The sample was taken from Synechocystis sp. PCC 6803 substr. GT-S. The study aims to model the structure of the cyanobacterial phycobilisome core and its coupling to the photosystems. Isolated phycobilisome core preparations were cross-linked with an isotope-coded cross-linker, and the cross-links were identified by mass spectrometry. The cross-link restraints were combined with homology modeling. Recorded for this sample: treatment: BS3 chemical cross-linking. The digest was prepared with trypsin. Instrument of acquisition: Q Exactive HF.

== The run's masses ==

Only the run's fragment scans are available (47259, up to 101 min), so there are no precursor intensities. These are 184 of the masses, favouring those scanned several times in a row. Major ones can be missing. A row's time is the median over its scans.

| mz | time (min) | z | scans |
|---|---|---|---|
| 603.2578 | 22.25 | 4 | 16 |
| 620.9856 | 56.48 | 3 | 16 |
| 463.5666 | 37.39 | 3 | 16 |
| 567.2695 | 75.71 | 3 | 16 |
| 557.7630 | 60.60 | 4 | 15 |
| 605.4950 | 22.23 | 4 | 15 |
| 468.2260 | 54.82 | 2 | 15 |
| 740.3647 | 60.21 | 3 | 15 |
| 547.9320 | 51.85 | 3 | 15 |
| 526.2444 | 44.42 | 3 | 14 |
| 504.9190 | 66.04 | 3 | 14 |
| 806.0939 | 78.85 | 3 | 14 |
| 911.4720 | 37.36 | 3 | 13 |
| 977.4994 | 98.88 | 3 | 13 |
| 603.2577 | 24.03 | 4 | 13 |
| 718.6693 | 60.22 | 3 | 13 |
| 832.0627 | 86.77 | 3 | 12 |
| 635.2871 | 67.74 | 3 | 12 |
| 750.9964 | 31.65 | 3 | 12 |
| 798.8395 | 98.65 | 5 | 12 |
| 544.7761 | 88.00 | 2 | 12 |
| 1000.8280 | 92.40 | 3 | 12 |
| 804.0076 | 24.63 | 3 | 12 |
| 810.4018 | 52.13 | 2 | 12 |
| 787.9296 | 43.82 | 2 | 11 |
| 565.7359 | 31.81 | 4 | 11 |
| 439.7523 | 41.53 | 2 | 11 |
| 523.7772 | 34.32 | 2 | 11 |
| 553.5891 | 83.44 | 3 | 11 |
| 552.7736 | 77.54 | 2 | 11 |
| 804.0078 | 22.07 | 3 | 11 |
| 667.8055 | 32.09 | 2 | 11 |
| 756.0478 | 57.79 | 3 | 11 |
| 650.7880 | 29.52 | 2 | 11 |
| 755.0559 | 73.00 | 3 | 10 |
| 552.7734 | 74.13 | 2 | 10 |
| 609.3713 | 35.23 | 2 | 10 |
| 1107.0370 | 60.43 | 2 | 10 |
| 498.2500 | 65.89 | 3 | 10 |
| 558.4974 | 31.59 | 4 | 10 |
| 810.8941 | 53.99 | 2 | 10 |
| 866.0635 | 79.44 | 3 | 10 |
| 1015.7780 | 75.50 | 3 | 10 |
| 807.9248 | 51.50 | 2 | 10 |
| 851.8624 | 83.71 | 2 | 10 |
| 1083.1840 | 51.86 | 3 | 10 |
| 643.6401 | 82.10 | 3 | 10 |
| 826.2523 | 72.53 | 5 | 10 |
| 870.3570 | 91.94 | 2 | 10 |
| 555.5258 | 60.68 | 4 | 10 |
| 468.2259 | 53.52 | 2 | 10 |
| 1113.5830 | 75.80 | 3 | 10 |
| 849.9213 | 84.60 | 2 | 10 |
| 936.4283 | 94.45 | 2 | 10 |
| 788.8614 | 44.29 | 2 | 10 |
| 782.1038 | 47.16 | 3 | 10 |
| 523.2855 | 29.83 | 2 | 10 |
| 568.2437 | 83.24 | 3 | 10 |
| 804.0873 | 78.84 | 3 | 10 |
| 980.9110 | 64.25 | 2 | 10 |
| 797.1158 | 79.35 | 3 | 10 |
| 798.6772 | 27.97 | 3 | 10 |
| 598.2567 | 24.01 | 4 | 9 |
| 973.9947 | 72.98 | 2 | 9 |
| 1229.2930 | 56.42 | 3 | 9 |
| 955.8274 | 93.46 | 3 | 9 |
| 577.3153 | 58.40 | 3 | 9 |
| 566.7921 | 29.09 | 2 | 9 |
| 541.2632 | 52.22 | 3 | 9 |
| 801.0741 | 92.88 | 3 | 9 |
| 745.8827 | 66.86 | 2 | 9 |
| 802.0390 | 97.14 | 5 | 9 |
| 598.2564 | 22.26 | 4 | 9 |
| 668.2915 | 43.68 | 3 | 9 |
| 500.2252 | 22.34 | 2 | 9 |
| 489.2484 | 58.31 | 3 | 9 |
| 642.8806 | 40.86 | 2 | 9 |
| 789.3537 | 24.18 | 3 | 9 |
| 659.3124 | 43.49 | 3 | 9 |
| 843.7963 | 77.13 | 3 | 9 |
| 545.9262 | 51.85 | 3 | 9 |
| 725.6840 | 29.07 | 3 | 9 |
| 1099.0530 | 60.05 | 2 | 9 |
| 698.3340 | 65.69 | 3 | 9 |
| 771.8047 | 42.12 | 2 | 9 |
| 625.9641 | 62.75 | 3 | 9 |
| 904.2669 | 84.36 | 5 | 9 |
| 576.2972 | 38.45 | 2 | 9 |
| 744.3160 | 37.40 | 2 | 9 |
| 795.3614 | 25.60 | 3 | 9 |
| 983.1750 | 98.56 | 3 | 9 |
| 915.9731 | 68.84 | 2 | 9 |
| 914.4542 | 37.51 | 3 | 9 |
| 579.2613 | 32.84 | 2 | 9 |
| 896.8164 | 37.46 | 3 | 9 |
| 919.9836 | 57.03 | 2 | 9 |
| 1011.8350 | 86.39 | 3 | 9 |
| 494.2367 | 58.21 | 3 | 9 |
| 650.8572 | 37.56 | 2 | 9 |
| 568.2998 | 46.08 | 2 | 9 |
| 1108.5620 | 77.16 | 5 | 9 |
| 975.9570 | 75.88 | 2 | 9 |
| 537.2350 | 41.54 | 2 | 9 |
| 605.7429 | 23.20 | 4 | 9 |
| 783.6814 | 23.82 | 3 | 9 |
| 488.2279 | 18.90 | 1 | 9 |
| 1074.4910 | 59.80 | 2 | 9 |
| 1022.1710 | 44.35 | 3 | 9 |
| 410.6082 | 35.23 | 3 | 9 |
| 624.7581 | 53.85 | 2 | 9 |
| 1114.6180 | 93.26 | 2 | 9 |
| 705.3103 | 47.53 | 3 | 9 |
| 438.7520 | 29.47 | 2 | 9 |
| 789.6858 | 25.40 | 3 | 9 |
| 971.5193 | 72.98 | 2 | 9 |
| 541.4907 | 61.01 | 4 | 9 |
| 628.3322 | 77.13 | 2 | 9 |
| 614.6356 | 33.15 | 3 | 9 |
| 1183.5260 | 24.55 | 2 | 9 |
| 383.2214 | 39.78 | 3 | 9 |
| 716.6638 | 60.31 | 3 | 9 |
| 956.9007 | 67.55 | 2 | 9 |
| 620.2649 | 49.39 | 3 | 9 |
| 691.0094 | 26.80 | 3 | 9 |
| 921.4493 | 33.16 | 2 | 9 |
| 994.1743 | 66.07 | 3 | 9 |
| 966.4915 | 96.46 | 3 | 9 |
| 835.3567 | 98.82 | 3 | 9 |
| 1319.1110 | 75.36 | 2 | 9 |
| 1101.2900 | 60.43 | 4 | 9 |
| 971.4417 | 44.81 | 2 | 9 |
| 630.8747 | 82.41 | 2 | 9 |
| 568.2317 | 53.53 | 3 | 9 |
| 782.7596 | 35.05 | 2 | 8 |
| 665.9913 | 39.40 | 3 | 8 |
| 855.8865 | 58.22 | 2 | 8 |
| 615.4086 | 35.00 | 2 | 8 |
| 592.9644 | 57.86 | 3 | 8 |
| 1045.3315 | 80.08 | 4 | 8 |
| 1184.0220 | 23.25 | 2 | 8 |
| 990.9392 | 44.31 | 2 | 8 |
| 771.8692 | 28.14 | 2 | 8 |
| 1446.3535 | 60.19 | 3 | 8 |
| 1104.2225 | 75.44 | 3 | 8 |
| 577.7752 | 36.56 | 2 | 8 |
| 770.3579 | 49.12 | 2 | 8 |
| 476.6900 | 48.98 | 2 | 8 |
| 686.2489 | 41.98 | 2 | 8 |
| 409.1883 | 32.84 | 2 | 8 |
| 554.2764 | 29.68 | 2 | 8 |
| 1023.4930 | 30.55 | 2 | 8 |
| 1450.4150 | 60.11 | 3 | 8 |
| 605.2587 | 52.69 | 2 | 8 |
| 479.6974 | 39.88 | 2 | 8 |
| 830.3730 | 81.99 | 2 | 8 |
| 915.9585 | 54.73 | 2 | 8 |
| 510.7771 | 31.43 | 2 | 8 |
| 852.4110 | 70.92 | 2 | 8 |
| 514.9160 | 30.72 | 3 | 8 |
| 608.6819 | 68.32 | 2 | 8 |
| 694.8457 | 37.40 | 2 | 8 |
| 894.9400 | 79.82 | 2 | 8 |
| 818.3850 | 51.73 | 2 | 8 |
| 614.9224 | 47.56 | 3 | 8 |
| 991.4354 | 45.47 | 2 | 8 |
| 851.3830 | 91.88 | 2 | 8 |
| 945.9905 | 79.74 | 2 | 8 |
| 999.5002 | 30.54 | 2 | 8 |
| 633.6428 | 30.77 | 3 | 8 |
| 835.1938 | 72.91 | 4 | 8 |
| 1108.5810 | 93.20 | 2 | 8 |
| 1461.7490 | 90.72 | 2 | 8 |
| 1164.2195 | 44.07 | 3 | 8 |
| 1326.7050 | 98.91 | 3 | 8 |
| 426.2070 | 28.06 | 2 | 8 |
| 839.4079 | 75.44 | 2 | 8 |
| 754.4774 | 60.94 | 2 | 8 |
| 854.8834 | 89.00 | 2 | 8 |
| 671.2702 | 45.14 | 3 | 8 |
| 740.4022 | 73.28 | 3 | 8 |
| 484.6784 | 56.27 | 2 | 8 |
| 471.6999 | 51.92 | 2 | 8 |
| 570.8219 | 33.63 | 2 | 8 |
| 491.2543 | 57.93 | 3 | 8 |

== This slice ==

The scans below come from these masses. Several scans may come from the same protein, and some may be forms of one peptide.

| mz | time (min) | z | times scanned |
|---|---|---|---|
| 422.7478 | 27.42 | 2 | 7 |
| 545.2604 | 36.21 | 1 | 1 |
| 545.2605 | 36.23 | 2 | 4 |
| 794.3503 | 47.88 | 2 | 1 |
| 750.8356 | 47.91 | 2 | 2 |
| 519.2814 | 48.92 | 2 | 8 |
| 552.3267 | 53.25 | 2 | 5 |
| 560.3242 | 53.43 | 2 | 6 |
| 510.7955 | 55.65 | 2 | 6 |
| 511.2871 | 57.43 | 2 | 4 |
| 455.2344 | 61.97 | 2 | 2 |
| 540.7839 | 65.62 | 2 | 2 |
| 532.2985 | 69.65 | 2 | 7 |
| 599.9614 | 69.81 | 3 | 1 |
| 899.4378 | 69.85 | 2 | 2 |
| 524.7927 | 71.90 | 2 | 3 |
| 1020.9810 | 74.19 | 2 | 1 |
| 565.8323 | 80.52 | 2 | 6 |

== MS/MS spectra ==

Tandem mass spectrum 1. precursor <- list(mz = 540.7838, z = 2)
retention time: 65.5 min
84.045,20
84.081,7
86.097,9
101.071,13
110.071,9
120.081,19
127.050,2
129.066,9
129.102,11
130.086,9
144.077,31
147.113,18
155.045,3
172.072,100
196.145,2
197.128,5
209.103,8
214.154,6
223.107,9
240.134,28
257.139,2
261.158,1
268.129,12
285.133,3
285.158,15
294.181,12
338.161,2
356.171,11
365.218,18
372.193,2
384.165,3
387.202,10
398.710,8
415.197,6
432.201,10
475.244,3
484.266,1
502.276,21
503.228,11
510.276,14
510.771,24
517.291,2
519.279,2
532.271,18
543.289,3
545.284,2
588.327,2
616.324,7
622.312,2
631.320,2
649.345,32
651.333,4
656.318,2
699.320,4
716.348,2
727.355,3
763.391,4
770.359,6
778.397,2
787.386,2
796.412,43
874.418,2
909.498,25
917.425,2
Annotation:
147.113 → y1 +K
294.181 → y2 +F
365.218 → y3 +A
502.276 → y4 +H
649.345 → y5 +F
796.412 → y6 +F
398.710 → y6++
909.498 → y7 +I
172.072 → b1 +[Carbamyl]-Q
285.158 → b2 +I
716.348 → b5 +FFH
787.386 → b6 +A
129.102 → y1-H2O
130.086 → y1-NH3
484.266 → y4-H2O
268.129 → b2-NH3
415.197 → b3-NH3
699.320 → b5-NH3
770.359 → b6-NH3
917.425 → b7-NH3
144.077 → a1
532.271 → prec-NH3++
209.103 → HA internal
257.139 → FH-CO internal
261.158 → IF internal
285.133 → FH internal
356.171 → FHA internal
432.201 → FFH internal
545.284 → IFFH internal
84.045 → imm Q-NH3
84.081 → imm K-NH3
86.097 → imm L/I
101.071 → imm Q
110.071 → imm H
120.081 → imm F
Top hit: [Carbamyl]-QIFFHAFK
ID confidence: 70%
Could also be: none close
Source protein: Phycobilisome rod-core linker polypeptide CpcG (cpcG, P73093), if the peptide is right

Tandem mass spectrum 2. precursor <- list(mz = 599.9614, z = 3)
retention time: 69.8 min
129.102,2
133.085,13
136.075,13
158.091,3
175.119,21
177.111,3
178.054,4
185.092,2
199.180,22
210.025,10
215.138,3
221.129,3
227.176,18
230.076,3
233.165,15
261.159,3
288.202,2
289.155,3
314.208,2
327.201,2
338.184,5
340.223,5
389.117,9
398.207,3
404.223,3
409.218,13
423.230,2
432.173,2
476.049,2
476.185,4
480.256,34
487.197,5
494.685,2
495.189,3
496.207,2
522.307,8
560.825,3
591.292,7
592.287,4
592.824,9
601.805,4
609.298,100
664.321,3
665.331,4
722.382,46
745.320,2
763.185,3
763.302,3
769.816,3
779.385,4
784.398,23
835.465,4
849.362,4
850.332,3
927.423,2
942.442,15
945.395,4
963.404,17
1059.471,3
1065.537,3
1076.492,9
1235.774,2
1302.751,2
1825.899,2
Annotation:
175.119 → y1 +R
338.184 → y2 +Y
409.218 → y3 +A
480.256 → y4 +A
609.298 → y5 +E
722.382 → y6 +I
835.465 → y7 +L
227.176 → b2 +IL
314.208 → b3 +S
849.362 → b8
963.404 → b9 +N
1076.492 → b10 +L
158.091 → y1-NH3
591.292 → y5-H2O
945.395 → b9-H2O
1059.471 → b10-NH3
199.180 → a2
230.076 → DN internal
136.075 → imm Y
Top hit: ILSSSDMDNLIEAAYR
ID confidence: 99%
Could also be: none close
Source protein: Phycobilisome rod-core linker polypeptide CpcG (cpcG, P73093)

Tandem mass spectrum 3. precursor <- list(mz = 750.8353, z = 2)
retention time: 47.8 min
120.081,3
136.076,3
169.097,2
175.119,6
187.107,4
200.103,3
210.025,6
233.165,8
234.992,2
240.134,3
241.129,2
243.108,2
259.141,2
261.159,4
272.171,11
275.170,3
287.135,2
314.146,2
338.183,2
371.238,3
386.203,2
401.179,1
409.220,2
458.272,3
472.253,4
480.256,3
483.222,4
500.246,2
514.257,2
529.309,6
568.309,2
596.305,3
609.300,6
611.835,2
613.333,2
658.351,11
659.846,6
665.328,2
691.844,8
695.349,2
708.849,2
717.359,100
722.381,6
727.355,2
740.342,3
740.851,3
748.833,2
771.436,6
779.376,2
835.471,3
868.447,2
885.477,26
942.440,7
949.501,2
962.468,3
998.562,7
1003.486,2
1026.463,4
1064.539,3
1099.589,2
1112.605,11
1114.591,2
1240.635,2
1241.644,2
Against scan 2, the neutral mass is about 297.21 Da lighter. The peaks in common include that scan's y1, y2, y3, y4, y5, y6 and y7.
Annotation:
175.119 → y1 +R
338.183 → y2 +Y
409.220 → y3 +A
480.256 → y4 +A
609.300 → y5 +E
722.381 → y6 +I
835.471 → y7 +L
949.501 → y8 +N
1064.539 → y9 +D
136.076 → imm Y
Top hit: SSDM[Oxidation]DNLIEAAYR
ID confidence: 90%
Could also be: none close
Source protein: Phycobilisome rod-core linker polypeptide CpcG (cpcG, P73093)

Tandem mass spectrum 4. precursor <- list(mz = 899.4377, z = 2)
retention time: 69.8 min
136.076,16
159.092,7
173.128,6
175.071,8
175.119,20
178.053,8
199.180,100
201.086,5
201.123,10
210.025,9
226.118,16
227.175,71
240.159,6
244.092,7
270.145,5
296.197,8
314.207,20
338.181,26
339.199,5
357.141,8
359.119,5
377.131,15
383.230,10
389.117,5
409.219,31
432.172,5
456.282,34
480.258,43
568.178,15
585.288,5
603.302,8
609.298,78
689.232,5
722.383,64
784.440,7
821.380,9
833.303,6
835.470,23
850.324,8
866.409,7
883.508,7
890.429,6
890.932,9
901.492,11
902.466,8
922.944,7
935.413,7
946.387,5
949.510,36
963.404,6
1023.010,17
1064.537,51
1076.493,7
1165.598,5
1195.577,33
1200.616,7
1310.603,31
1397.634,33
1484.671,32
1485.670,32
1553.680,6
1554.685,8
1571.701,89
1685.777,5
Same neutral mass as scan 2, in a different charge state and at about the same time. Shared peaks include scan 2's b10, y1, y2, y3, y4, y5, y6 and y7.
Annotation:
175.119 → y1 +R
338.181 → y2 +Y
409.219 → y3 +A
480.258 → y4 +A
609.298 → y5 +E
722.383 → y6 +I
835.470 → y7 +L
949.510 → y8 +N
1064.537 → y9 +D
1195.577 → y10 +M
1310.603 → y11 +D
1397.634 → y12 +S
1484.671 → y13 +S
1571.701 → y14 +S
227.175 → b2 +IL
314.207 → b3 +S
603.302 → b6 +SSD
963.404 → b9 +MDN
1076.493 → b10 +L
1553.680 → y14-H2O
1554.685 → y14-NH3
296.197 → b3-H2O
383.230 → b4-H2O
585.288 → b6-H2O
946.387 → b9-NH3
199.180 → a2
935.413 → a9
890.429 → prec-H2O++
890.932 → prec-NH3++
173.128 → LS-CO internal
175.071 → SS internal
201.086 → EA internal
201.123 → LS internal
377.131 → SSSD internal
136.076 → imm Y
1485.670 → y13 isotope
Top hit: ILSSSDMDNLIEAAYR
ID confidence: 99%
Could also be: none close
Source protein: Phycobilisome rod-core linker polypeptide CpcG (cpcG, P73093)

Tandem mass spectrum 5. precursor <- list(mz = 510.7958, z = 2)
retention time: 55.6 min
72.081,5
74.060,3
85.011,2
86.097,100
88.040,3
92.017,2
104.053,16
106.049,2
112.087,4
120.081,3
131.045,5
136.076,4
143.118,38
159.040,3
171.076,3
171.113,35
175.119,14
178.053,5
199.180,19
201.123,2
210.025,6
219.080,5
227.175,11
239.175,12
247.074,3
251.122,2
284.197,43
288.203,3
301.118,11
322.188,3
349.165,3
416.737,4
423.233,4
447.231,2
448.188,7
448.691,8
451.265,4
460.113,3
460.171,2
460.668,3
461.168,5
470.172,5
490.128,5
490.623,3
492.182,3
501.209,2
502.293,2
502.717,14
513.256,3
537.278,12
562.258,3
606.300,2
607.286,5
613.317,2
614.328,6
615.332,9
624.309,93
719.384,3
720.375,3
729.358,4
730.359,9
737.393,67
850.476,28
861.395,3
Annotation:
175.119 → y1 +R
322.188 → y2 +F
423.233 → y3 +T
537.278 → y4 +N
624.309 → y5 +S
737.393 → y6 +L
850.476 → y7 +L
171.113 → b2 +GL
284.197 → b3 +L
606.300 → y5-H2O
607.286 → y5-NH3
719.384 → y6-H2O
416.737 → y7-H2O++
143.118 → a2
199.180 → LL-CO internal
201.123 → LS internal
227.175 → LL internal
74.060 → imm T
86.097 → imm L/I
112.087 → imm R-NH3
120.081 → imm F
Top hit: GLLLSNTFR
ID confidence: 99%
Could also be: none close
Source protein: Phycobilisome rod-core linker polypeptide CpcG (cpcG, P73093)

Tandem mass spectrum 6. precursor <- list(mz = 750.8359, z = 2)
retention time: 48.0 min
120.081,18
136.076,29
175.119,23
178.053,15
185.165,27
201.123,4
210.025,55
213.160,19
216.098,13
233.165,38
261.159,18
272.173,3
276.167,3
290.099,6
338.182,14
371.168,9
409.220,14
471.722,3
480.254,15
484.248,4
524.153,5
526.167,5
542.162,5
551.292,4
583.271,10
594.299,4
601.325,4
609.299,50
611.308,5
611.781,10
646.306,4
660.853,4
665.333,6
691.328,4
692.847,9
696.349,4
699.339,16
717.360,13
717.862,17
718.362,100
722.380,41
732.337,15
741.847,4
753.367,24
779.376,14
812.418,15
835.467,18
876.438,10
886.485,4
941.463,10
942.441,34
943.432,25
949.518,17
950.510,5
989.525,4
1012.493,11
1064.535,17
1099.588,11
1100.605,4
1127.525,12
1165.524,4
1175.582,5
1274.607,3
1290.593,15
Same precursor as scan 3 and at about the same time. The peaks in common include scan 3's y2, y3, y4, y5, y6, y7, y8 and y9.
Annotation:
175.119 → y1 +R
338.182 → y2 +Y
409.220 → y3 +A
480.254 → y4 +A
609.299 → y5 +E
722.380 → y6 +I
835.467 → y7 +L
949.518 → y8 +N
1064.535 → y9 +D
290.099 → b3 +SSD
136.076 → imm Y
Top hit: SSDM[Oxidation]DNLIEAAYR
ID confidence: 99%
Could also be: none close
Source protein: Phycobilisome rod-core linker polypeptide CpcG (cpcG, P73093)

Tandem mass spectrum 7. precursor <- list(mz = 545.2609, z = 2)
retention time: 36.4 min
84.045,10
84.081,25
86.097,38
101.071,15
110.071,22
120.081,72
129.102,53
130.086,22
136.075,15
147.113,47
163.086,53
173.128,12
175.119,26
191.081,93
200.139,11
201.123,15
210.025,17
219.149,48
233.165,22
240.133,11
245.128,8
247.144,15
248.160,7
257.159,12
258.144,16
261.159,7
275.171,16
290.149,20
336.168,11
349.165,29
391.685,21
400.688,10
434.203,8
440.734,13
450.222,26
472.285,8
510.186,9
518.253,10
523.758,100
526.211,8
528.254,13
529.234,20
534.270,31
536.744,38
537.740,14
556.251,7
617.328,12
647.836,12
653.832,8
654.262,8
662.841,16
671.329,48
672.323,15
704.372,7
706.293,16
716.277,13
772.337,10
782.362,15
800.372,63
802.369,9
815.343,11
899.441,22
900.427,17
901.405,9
Annotation:
147.113 → y1 +K
275.171 → y2 +Q
534.270 → y4 +C[Carbamidomethyl]V
671.329 → y5 +H
336.168 → y5++
800.372 → y6 +E
400.688 → y6++
899.441 → y7 +V
450.222 → y7++
191.081 → b1 +[Carbamyl]-F
290.149 → b2 +V
556.251 → b4 +EH
716.277 → b5 +C[Carbamidomethyl]
815.343 → b6 +V
129.102 → y1-H2O
130.086 → y1-NH3
257.159 → y2-H2O
258.144 → y2-NH3
782.362 → y6-H2O
391.685 → y6-H2O++
163.086 → a1
528.254 → a4
536.744 → prec-NH3++
526.211 → VEHC[Carbamidomethyl] internal
84.045 → imm E-H2O
84.081 → imm K-NH3
101.071 → imm Q
110.071 → imm H
120.081 → imm F
Top hit: [Carbamyl]-FVEHC[Carbamidomethyl]VQK
ID confidence: 90%
Could also be: none close
Source protein: Phycobilisome rod-core linker polypeptide CpcG (cpcG, P73093)

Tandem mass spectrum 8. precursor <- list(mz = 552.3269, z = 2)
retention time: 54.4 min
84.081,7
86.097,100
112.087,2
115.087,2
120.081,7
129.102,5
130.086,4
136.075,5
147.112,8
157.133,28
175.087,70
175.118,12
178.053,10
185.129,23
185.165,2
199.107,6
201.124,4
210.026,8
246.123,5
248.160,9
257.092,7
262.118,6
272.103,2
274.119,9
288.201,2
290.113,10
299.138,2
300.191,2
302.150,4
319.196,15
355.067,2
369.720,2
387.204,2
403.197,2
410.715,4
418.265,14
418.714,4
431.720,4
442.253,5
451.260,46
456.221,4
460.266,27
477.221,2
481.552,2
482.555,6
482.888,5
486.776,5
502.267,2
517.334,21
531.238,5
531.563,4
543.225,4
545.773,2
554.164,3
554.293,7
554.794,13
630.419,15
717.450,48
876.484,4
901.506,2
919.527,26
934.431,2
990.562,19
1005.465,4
Annotation:
147.112 → y1 +K
248.160 → y2 +T
319.196 → y3 +A
418.265 → y4 +V
517.334 → y5 +V
630.419 → y6 +I
717.450 → y7 +S
919.527 → y8 +W[Oxidation]
460.266 → y8++
990.562 → y9 +A
185.129 → b2 +IA
387.204 → b3 +W[Oxidation]
129.102 → y1-H2O
130.086 → y1-NH3
901.506 → y8-H2O
451.260 → y8-H2O++
486.776 → y9-H2O++
456.221 → b4-H2O
157.133 → a2
201.124 → SI internal
246.123 → AW[Oxidation]-CO internal
262.118 → W[Oxidation]S-CO internal
272.103 → W[Oxidation]S-H2O internal
274.119 → AW[Oxidation] internal
290.113 → W[Oxidation]S internal
300.191 → SIV internal
403.197 → W[Oxidation]SI internal
502.267 → W[Oxidation]SIV internal
84.081 → imm K-NH3
86.097 → imm L/I
Top hit: IAW[Oxidation]SIVVATK
ID confidence: 90%
Could also be: none close
Source protein: Phycobilisome rod-core linker polypeptide CpcG (cpcG, P73093)

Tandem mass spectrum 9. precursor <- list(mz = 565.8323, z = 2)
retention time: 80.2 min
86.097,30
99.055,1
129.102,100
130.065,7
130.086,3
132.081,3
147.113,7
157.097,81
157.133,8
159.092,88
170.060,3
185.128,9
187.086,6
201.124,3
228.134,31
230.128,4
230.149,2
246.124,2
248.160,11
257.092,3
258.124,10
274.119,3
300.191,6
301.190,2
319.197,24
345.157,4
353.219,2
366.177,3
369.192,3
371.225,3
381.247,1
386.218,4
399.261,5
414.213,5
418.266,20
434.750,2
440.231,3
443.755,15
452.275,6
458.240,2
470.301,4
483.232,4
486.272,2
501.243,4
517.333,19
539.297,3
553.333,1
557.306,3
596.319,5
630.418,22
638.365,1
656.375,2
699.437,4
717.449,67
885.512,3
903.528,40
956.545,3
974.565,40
Against scan 8, this peptide measures about 27.01 Da heavier. Recurring here: scan 8's y1, y2, y3, y4, y5, y6 and y7. Shifted by that mass: that scan's b3 to 414.213.
Annotation:
147.113 → y1 +K
248.160 → y2 +T
319.197 → y3 +A
418.266 → y4 +V
517.333 → y5 +V
630.418 → y6 +I
717.449 → y7 +S
903.528 → y8 +W
974.565 → y9 +A
157.097 → b1 +[Carbamyl]-I
228.134 → b2 +A
414.213 → b3 +W
501.243 → b4 +S
130.086 → y1-NH3
230.149 → y2-H2O
301.190 → y3-H2O
699.437 → y7-H2O
885.512 → y8-H2O
443.755 → y8-NH3++
483.232 → b4-H2O
596.319 → b5-H2O
129.102 → a1
386.218 → a3
201.124 → SI internal
230.128 → AW-CO internal
246.124 → WS-CO internal
258.124 → AW internal
274.119 → WS internal
300.191 → SIV internal
345.157 → AWS internal
371.225 → VVAT internal
399.261 → SIVV internal
458.240 → AWSI internal
486.272 → WSIV internal
86.097 → imm L/I
159.092 → imm W
Top hit: [Carbamyl]-IAWSIVVATK
ID confidence: 85%
Could also be: none close
Source protein: Phycobilisome rod-core linker polypeptide CpcG (cpcG, P73093)

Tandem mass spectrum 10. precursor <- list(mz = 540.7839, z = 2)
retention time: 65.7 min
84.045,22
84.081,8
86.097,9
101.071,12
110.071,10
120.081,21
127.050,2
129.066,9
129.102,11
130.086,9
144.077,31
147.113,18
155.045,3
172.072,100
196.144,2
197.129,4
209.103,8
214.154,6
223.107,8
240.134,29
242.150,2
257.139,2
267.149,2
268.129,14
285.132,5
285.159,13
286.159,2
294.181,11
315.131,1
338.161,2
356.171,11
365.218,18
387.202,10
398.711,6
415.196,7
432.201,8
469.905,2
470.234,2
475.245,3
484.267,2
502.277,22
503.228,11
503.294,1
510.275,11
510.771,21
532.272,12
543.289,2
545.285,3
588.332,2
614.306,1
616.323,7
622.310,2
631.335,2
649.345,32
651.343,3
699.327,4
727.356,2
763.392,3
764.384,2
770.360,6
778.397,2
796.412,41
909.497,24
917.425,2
Annotation:
147.113 → y1 +K
294.181 → y2 +F
365.218 → y3 +A
502.277 → y4 +H
649.345 → y5 +F
796.412 → y6 +F
398.711 → y6++
909.497 → y7 +I
172.072 → b1 +[Carbamyl]-Q
285.159 → b2 +I
129.102 → y1-H2O
130.086 → y1-NH3
484.267 → y4-H2O
268.129 → b2-NH3
415.196 → b3-NH3
699.327 → b5-NH3
770.360 → b6-NH3
917.425 → b7-NH3
144.077 → a1
532.272 → prec-NH3++
209.103 → HA internal
257.139 → FH-CO internal
285.132 → FH internal
356.171 → FHA internal
432.201 → FFH internal
545.285 → IFFH internal
84.045 → imm Q-NH3
84.081 → imm K-NH3
86.097 → imm L/I
101.071 → imm Q
110.071 → imm H
120.081 → imm F
Top hit: [Carbamyl]-QIFFHAFK
ID confidence: 70%
Could also be: none close
Source protein: Phycobilisome rod-core linker polypeptide CpcG (cpcG, P73093), if the peptide is right

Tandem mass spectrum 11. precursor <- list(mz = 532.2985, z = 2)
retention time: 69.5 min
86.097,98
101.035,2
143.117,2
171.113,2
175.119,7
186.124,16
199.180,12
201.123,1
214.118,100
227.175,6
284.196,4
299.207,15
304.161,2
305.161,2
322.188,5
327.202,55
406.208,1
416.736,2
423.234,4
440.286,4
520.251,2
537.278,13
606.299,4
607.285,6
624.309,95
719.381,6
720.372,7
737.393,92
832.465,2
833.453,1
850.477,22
Against scan 5, this peptide measures about 43.01 Da heavier. The peaks in common include scan 5's y1, y2, y3, y4, y5, y6 and y7. Shifted by that mass: scan 5's b2 to 214.118, b3 to 327.202.
Annotation:
175.119 → y1 +R
322.188 → y2 +F
423.234 → y3 +T
537.278 → y4 +N
624.309 → y5 +S
737.393 → y6 +L
850.477 → y7 +L
101.035 → b1 +[Carbamyl]-G
214.118 → b2 +L
327.202 → b3 +L
440.286 → b4 +L
305.161 → y2-NH3
406.208 → y3-NH3
520.251 → y4-NH3
606.299 → y5-H2O
607.285 → y5-NH3
719.381 → y6-H2O
720.372 → y6-NH3
832.465 → y7-H2O
833.453 → y7-NH3
416.736 → y7-H2O++
186.124 → a2
299.207 → a3
199.180 → LL-CO internal
201.123 → LS internal
227.175 → LL internal
86.097 → imm L/I
Top hit: [Carbamyl]-GLLLSNTFR
ID confidence: 90%
Could also be: none close
Source protein: Phycobilisome rod-core linker polypeptide CpcG (cpcG, P73093)

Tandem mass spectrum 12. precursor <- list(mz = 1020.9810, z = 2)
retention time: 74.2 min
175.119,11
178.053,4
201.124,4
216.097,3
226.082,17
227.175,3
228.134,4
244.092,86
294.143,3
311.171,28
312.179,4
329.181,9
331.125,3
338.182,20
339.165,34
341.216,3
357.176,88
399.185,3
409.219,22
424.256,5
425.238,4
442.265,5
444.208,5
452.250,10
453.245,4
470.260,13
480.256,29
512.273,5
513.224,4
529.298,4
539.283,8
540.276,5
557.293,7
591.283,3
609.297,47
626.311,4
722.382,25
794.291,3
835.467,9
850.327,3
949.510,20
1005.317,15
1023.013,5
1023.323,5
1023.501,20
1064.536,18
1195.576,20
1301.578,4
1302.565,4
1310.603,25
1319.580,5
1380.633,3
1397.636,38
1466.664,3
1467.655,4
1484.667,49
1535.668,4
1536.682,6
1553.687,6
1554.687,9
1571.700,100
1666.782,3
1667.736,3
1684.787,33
Against scan 2, the neutral mass is about 243.09 Da heavier. Shared peaks include that scan's y1, y2, y3, y4, y5, y6 and y7. Shifted by that mass: scan 2's b2 to 470.260 (b4 here), b3 to 557.293 (b5 here), b10 to 1319.580 (b12 here).
Annotation:
175.119 → y1 +R
338.182 → y2 +Y
409.219 → y3 +A
480.256 → y4 +A
609.297 → y5 +E
722.382 → y6 +I
835.467 → y7 +L
949.510 → y8 +N
1064.536 → y9 +D
1195.576 → y10 +M
1310.603 → y11 +D
1397.636 → y12 +S
1484.667 → y13 +S
1571.700 → y14 +S
1684.787 → y15 +L
244.092 → b2 +EN
357.176 → b3 +I
470.260 → b4 +L
557.293 → b5 +S
1319.580 → b12
591.283 → y5-H2O
1466.664 → y13-H2O
1553.687 → y14-H2O
1666.782 → y15-H2O
226.082 → b2-H2O
339.165 → b3-H2O
452.250 → b4-H2O
539.283 → b5-H2O
626.311 → b6-H2O
1301.578 → b12-H2O
216.097 → a2
329.181 → a3
442.265 → a4
529.298 → a5
201.124 → LS internal
227.175 → IL internal
228.134 → NI internal
341.216 → NIL internal
1467.655 → y13-H2O isotope
1554.687 → y14-H2O isotope
Top hit: ENILSSSDMDNLIEAAYR
ID confidence: 99%
Could also be: none close
Source protein: Phycobilisome rod-core linker polypeptide CpcG (cpcG, P73093)

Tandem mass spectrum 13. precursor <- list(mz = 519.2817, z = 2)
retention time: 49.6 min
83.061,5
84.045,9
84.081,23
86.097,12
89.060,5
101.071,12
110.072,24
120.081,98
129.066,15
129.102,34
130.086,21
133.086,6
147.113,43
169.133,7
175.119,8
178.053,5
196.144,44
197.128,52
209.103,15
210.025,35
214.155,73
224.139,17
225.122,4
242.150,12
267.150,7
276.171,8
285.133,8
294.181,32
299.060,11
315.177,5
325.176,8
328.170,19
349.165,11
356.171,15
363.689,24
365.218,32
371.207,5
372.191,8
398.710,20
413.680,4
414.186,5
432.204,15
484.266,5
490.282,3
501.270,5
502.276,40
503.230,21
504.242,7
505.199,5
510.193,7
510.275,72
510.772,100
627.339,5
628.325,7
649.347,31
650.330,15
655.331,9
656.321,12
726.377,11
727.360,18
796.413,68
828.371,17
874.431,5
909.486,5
Annotation:
147.113 → y1 +K
294.181 → y2 +F
365.218 → y3 +A
502.276 → y4 +H
649.347 → y5 +F
325.176 → y5++
796.413 → y6 +F
398.710 → y6++
242.150 → b2 +QI
129.102 → y1-H2O
130.086 → y1-NH3
276.171 → y2-H2O
484.266 → y4-H2O
224.139 → b2-H2O
225.122 → b2-NH3
371.207 → b3-H2O
372.191 → b3-NH3
655.331 → b5-H2O
656.321 → b5-NH3
328.170 → b5-H2O++
726.377 → b6-H2O
727.360 → b6-NH3
363.689 → b6-H2O++
874.431 → b7-NH3
101.071 → a1
214.155 → a2
510.275 → prec-H2O++
510.772 → prec-NH3++
209.103 → HA internal
285.133 → FH internal
356.171 → FHA internal
432.204 → FFH internal
84.045 → imm Q-NH3
84.081 → imm K-NH3
86.097 → imm L/I
110.072 → imm H
120.081 → imm F
Top hit: QIFFHAFK
ID confidence: 99%
Could also be: none close
Source protein: Phycobilisome rod-core linker polypeptide CpcG (cpcG, P73093)

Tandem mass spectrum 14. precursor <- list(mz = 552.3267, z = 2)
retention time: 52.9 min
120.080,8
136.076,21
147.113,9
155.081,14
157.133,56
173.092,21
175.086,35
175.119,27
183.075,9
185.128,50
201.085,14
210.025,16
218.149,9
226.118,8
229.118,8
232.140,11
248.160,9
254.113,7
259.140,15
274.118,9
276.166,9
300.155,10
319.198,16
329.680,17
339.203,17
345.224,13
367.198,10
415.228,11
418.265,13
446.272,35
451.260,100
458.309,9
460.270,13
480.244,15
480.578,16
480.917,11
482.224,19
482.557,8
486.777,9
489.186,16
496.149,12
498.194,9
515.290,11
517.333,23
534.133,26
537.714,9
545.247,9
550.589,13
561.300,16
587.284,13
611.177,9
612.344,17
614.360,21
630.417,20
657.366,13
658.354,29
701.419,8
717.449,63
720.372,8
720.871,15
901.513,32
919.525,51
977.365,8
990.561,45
The same precursor as scan 8. The peaks in common include that scan's y3, y4, y5, y6, y7, y8, y8++ and y9.
Annotation:
147.113 → y1 +K
248.160 → y2 +T
319.198 → y3 +A
418.265 → y4 +V
517.333 → y5 +V
630.417 → y6 +I
717.449 → y7 +S
919.525 → y8 +W[Oxidation]
460.270 → y8++
990.561 → y9 +A
185.128 → b2 +IA
901.513 → y8-H2O
451.260 → y8-H2O++
486.777 → y9-H2O++
157.133 → a2
155.081 → AT-H2O internal
173.092 → AT internal
274.118 → AW[Oxidation] internal
Top hit: IAW[Oxidation]SIVVATK
ID confidence: 90%
Could also be: none close
Source protein: Phycobilisome rod-core linker polypeptide CpcG (cpcG, P73093)

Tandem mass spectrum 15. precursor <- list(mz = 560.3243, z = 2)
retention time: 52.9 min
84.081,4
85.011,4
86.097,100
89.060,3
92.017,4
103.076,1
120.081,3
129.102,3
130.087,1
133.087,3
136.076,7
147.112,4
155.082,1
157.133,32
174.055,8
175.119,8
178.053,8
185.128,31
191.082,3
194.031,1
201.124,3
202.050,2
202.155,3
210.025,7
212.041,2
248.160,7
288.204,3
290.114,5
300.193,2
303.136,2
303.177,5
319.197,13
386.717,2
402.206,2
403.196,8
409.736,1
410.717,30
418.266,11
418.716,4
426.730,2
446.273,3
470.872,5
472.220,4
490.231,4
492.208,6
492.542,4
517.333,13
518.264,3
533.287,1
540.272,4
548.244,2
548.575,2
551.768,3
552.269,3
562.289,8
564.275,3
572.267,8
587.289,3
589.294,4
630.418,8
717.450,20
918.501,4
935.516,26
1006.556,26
Relative to scan 9, the neutral mass is about 11.02 Da lighter. The peaks in common include scan 9's y1, y2, y3, y4, y5, y6 and y7. Moved by the same mass: scan 9's b3 to 403.196, b4 to 490.231.
Annotation:
147.112 → y1 +K
248.160 → y2 +T
319.197 → y3 +A
418.266 → y4 +V
517.333 → y5 +V
630.418 → y6 +I
717.450 → y7 +S
935.516 → y8 +W[Dioxidation]
1006.556 → y9 +A
185.128 → b2 +IA
403.196 → b3 +W[Dioxidation]
490.231 → b4 +S
129.102 → y1-H2O
130.087 → y1-NH3
472.220 → b4-H2O
157.133 → a2
201.124 → SI internal
290.114 → AW[Dioxidation] internal
300.193 → SIV internal
518.264 → W[Dioxidation]SIV internal
84.081 → imm K-NH3
86.097 → imm L/I
Top hit: IAW[Dioxidation]SIVVATK
ID confidence: 90%
Could also be: none close
Source protein: Phycobilisome rod-core linker polypeptide CpcG (cpcG, P73093)

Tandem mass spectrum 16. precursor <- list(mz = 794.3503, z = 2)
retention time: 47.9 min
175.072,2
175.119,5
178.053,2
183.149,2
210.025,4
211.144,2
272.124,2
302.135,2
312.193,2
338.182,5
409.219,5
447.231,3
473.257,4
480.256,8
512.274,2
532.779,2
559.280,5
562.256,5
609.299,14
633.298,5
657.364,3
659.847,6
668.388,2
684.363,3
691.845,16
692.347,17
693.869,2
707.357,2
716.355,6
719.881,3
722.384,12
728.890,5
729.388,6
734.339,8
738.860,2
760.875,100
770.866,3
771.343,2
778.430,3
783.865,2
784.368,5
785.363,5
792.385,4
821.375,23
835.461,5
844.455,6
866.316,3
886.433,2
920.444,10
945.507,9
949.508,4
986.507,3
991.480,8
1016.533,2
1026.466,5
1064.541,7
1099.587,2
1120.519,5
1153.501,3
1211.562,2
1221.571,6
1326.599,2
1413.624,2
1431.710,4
Against scan 6, the neutral mass is about 87.03 Da heavier. Shared peaks include that scan's y2, y3, y4, y5, y6, y7, y8 and y9.
Annotation:
175.119 → y1 +R
338.182 → y2 +Y
409.219 → y3 +A
480.256 → y4 +A
609.299 → y5 +E
722.384 → y6 +I
835.461 → y7 +L
949.508 → y8 +N
1064.541 → y9 +D
532.779 → y9++
1211.562 → y10 +M[Oxidation]
1326.599 → y11 +D
1413.624 → y12 +S
175.072 → b2 +SS
866.316 → b8
Top hit: SSSDM[Oxidation]DNLIEAAYR
ID confidence: 99%
Could also be: none close
Source protein: Phycobilisome rod-core linker polypeptide CpcG (cpcG, P73093)

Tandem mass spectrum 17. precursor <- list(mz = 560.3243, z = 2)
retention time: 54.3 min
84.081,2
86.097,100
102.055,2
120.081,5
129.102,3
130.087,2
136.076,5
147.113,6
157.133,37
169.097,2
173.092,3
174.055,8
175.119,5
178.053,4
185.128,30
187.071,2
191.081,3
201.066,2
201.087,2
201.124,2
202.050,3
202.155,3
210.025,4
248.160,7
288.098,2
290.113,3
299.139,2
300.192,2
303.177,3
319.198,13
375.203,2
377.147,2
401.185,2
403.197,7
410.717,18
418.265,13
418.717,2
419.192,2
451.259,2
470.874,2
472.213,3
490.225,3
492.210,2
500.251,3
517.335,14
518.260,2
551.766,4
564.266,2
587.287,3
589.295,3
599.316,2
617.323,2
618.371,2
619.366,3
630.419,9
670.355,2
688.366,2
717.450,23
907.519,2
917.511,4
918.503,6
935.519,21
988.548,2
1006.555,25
The same precursor as scan 15. The peaks in common include that scan's y2, y3, y4, y5, y6, y7, y8 and y9.
Annotation:
147.113 → y1 +K
248.160 → y2 +T
319.198 → y3 +A
418.265 → y4 +V
517.335 → y5 +V
630.419 → y6 +I
717.450 → y7 +S
935.519 → y8 +W[Dioxidation]
1006.555 → y9 +A
185.128 → b2 +IA
403.197 → b3 +W[Dioxidation]
490.225 → b4 +S
129.102 → y1-H2O
130.087 → y1-NH3
917.511 → y8-H2O
988.548 → y9-H2O
157.133 → a2
375.203 → a3
173.092 → AT internal
201.124 → SI internal
290.113 → AW[Dioxidation] internal
300.192 → SIV internal
377.147 → AW[Dioxidation]S internal
419.192 → W[Dioxidation]SI internal
518.260 → W[Dioxidation]SIV internal
84.081 → imm K-NH3
86.097 → imm L/I
Top hit: IAW[Dioxidation]SIVVATK
ID confidence: 90%
Could also be: none close
Source protein: Phycobilisome rod-core linker polypeptide CpcG (cpcG, P73093)

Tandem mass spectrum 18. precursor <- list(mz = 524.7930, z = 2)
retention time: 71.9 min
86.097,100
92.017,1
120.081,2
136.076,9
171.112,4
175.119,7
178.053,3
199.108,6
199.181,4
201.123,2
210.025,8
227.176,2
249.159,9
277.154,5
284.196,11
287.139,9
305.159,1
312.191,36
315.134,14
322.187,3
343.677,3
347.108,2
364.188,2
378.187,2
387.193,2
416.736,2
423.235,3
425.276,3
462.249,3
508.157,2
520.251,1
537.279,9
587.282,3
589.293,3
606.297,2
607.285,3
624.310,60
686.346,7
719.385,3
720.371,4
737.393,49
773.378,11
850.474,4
Compared with scan 5, the neutral mass is about 27.99 Da heavier. The peaks in common include scan 5's y1, y2, y3, y4, y5, y6 and y7. Shifted by that mass: scan 5's b2 to 199.108, b3 to 312.191.
Annotation:
175.119 → y1 +R
322.187 → y2 +F
423.235 → y3 +T
537.279 → y4 +N
624.310 → y5 +S
737.393 → y6 +L
850.474 → y7 +L
199.108 → b2 +[Formyl]-GL
312.191 → b3 +L
425.276 → b4 +L
305.159 → y2-NH3
520.251 → y4-NH3
606.297 → y5-H2O
607.285 → y5-NH3
719.385 → y6-H2O
720.371 → y6-NH3
416.736 → y7-H2O++
171.112 → a2
284.196 → a3
199.181 → LL-CO internal
201.123 → LS internal
227.176 → LL internal
86.097 → imm L/I
120.081 → imm F
Top hit: [Formyl]-GLLLSNTFR
ID confidence: 90%
Could also be: none close
Source protein: Phycobilisome rod-core linker polypeptide CpcG (cpcG, P73093)

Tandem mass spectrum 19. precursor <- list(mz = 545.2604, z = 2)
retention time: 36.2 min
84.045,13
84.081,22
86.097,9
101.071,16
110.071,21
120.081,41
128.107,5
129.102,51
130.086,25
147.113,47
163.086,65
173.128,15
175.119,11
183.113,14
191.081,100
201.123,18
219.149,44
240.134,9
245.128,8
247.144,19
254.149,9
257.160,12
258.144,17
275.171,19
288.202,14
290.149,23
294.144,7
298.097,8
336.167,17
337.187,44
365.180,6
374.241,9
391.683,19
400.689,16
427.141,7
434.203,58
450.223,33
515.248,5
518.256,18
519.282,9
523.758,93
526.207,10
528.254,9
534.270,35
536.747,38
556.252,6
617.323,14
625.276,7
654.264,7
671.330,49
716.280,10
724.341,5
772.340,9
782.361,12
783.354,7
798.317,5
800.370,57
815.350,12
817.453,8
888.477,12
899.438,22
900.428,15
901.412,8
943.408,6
The same precursor as scan 7 and at about the same time. The peaks in common include that scan's y2, y4, y5, y5++, y6, y6++, y7 and y7++.
Annotation:
147.113 → y1 +K
275.171 → y2 +Q
374.241 → y3 +V
534.270 → y4 +C[Carbamidomethyl]
671.330 → y5 +H
336.167 → y5++
800.370 → y6 +E
400.689 → y6++
899.438 → y7 +V
450.223 → y7++
191.081 → b1 +[Carbamyl]-F
290.149 → b2 +V
556.252 → b4 +EH
716.280 → b5 +C[Carbamidomethyl]
815.350 → b6 +V
943.408 → b7 +Q
129.102 → y1-H2O
130.086 → y1-NH3
257.160 → y2-H2O
258.144 → y2-NH3
782.361 → y6-H2O
391.683 → y6-H2O++
163.086 → a1
528.254 → a4
536.747 → prec-NH3++
298.097 → HC[Carbamidomethyl] internal
427.141 → EHC[Carbamidomethyl] internal
526.207 → VEHC[Carbamidomethyl] internal
84.045 → imm E-H2O
84.081 → imm K-NH3
101.071 → imm Q
110.071 → imm H
120.081 → imm F
Top hit: [Carbamyl]-FVEHC[Carbamidomethyl]VQK
ID confidence: 90%
Could also be: none close
Source protein: Phycobilisome rod-core linker polypeptide CpcG (cpcG, P73093)

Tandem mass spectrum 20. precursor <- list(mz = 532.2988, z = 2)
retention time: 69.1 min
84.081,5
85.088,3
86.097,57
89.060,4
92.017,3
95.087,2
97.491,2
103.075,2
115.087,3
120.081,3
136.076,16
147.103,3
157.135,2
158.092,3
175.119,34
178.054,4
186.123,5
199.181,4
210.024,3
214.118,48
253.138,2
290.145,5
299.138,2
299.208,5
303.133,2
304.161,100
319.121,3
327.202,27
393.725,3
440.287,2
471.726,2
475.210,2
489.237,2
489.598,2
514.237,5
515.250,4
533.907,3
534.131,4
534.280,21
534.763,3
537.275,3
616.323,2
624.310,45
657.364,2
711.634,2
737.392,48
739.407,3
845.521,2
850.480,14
Same precursor as scan 11 and at about the same time. The peaks in common include that scan's b2, b3, b4, y1, y4, y5, y6 and y7.
Annotation:
175.119 → y1 +R
537.275 → y4 +NTF
624.310 → y5 +S
737.392 → y6 +L
850.480 → y7 +L
214.118 → b2 +[Carbamyl]-GL
327.202 → b3 +L
440.287 → b4 +L
158.092 → y1-NH3
186.123 → a2
299.208 → a3
86.097 → imm L/I
120.081 → imm F
Top hit: [Carbamyl]-GLLLSNTFR
ID confidence: 85%
Could also be: none close
Source protein: Phycobilisome rod-core linker polypeptide CpcG (cpcG, P73093)

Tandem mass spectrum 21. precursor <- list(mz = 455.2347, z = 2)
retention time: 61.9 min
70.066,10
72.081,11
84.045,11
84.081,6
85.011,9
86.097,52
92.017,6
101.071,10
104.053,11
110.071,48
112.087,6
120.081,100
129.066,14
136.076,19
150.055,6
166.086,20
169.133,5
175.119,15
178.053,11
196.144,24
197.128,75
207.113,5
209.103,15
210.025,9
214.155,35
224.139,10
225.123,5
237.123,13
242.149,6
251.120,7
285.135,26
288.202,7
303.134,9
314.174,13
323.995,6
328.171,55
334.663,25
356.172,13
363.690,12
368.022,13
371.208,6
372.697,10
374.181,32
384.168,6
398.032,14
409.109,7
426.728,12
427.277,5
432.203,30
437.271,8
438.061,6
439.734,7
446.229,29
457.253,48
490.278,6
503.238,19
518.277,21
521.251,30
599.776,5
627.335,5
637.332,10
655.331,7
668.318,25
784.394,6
Against scan 13, the neutral mass is about 128.09 Da lighter. Recurring here: that scan's b2. Shifted by that mass: that scan's y2 to 166.086 (y1 here), y3 to 237.123 (y2 here), y4 to 374.181 (y3 here), y5 to 521.251 (y4 here), y6 to 668.318 (y5 here).
Annotation:
166.086 → y1 +F
237.123 → y2 +A
374.181 → y3 +H
521.251 → y4 +F
668.318 → y5 +F
334.663 → y5++
242.149 → b2 +QI
372.697 → b6++
356.172 → y3-H2O
503.238 → y4-H2O
224.139 → b2-H2O
225.123 → b2-NH3
371.208 → b3-H2O
518.277 → b4-H2O
655.331 → b5-H2O
328.171 → b5-H2O++
363.690 → b6-H2O++
101.071 → a1
214.155 → a2
446.229 → prec-H2O++
209.103 → HA internal
285.135 → FH internal
432.203 → FFH internal
84.045 → imm Q-NH3
86.097 → imm L/I
110.071 → imm H
120.081 → imm F
Top hit: QIFFHAF
ID confidence: 98%
Could also be: none close
Source protein: Phycobilisome rod-core linker polypeptide CpcG (cpcG, P73093)

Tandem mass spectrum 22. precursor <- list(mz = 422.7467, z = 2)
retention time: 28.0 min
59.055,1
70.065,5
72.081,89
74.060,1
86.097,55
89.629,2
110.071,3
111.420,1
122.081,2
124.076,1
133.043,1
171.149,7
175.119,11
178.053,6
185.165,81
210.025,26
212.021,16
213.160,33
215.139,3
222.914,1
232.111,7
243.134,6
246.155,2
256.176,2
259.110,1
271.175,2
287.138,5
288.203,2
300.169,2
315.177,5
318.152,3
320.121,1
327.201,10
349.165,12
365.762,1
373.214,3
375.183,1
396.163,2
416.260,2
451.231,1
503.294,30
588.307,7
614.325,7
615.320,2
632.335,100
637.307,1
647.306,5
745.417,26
Annotation:
175.119 → y1 +R
288.203 → y2 +L
416.260 → y3 +Q
503.294 → y4 +S
632.335 → y5 +E
745.417 → y6 +L
373.214 → y6++
213.160 → b2 +VL
271.175 → y2-NH3
614.325 → y5-H2O
185.165 → a2
215.139 → LE-CO internal
243.134 → LE internal
72.081 → imm V
86.097 → imm L/I
Top hit: VLESQLR
ID confidence: 99%
Could also be: none close
Source protein: Phycobilisome rod-core linker polypeptide CpcG (cpcG, P73093)

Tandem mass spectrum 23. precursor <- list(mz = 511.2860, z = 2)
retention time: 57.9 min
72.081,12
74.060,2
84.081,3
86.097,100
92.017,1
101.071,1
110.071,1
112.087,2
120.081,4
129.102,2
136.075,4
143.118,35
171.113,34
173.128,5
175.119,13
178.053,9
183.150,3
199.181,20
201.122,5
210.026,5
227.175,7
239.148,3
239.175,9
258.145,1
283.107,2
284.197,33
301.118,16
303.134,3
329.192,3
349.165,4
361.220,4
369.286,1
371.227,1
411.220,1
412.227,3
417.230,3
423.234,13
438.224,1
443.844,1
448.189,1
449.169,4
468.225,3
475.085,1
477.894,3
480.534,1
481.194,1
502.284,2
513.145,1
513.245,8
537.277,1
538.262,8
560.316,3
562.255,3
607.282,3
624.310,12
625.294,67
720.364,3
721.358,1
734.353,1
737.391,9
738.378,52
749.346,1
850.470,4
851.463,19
Compared with scan 5, the neutral mass is about 0.98 Da heavier. Shared peaks include scan 5's b2, b3, y1 and y3. Moved by the same mass: that scan's y4 to 538.262, y5 to 625.294, y6 to 738.378, y7 to 851.463.
Annotation:
175.119 → y1 +R
423.234 → y3 +TF
538.262 → y4 +N[Deamidated]
625.294 → y5 +S
738.378 → y6 +L
851.463 → y7 +L
171.113 → b2 +GL
284.197 → b3 +L
607.282 → y5-H2O
720.364 → y6-H2O
721.358 → y6-NH3
417.230 → y7-H2O++
143.118 → a2
502.284 → prec-H2O++
173.128 → LS-CO internal
199.181 → LL-CO internal
201.122 → LS internal
227.175 → LL internal
74.060 → imm T
86.097 → imm L/I
112.087 → imm R-NH3
120.081 → imm F
Top hit: GLLLSN[Deamidated]TFR
ID confidence: 99%
Could also be: none close
Source protein: Phycobilisome rod-core linker polypeptide CpcG (cpcG, P73093)

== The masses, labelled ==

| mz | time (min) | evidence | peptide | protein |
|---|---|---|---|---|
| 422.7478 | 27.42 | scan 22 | VLESQLR | cpcG |
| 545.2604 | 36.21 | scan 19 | [Carbamyl]-FVEHC[Carbamidomethyl]VQK | cpcG |
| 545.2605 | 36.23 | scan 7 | [Carbamyl]-FVEHC[Carbamidomethyl]VQK | cpcG |
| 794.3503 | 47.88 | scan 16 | SSSDM[Oxidation]DNLIEAAYR | cpcG |
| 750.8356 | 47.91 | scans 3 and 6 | SSDM[Oxidation]DNLIEAAYR | cpcG |
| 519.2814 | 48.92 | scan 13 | QIFFHAFK | cpcG |
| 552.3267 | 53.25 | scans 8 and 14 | IAW[Oxidation]SIVVATK | cpcG |
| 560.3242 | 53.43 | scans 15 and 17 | IAW[Dioxidation]SIVVATK | cpcG |
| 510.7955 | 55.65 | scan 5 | GLLLSNTFR | cpcG |
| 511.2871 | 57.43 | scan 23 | GLLLSN[Deamidated]TFR | cpcG |
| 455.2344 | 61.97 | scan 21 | QIFFHAF | cpcG |
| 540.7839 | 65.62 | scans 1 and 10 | [Carbamyl]-QIFFHAFK (uncertain) | cpcG, if the peptide is right |
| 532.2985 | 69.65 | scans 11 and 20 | [Carbamyl]-GLLLSNTFR | cpcG |
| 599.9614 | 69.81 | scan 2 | ILSSSDMDNLIEAAYR | cpcG |
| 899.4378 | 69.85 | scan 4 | ILSSSDMDNLIEAAYR | cpcG |
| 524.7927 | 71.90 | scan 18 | [Formyl]-GLLLSNTFR | cpcG |
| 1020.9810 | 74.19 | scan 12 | ENILSSSDMDNLIEAAYR | cpcG |
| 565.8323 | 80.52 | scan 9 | [Carbamyl]-IAWSIVVATK | cpcG |

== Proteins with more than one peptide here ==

- Scans 2, 3, 4, 5, 6, 7, 8, 9, 11, 12, 13, 14, 15, 16, 17, 18, 19, 20, 21, 22 and 23: 10 peptides of Phycobilisome rod-core linker polypeptide CpcG (cpcG, P73093). These scans cover residues 34-59, 65-71, 83-91, 103-110 and 123-132 of its 249 residues. Scans 1 and 10 may belong here too.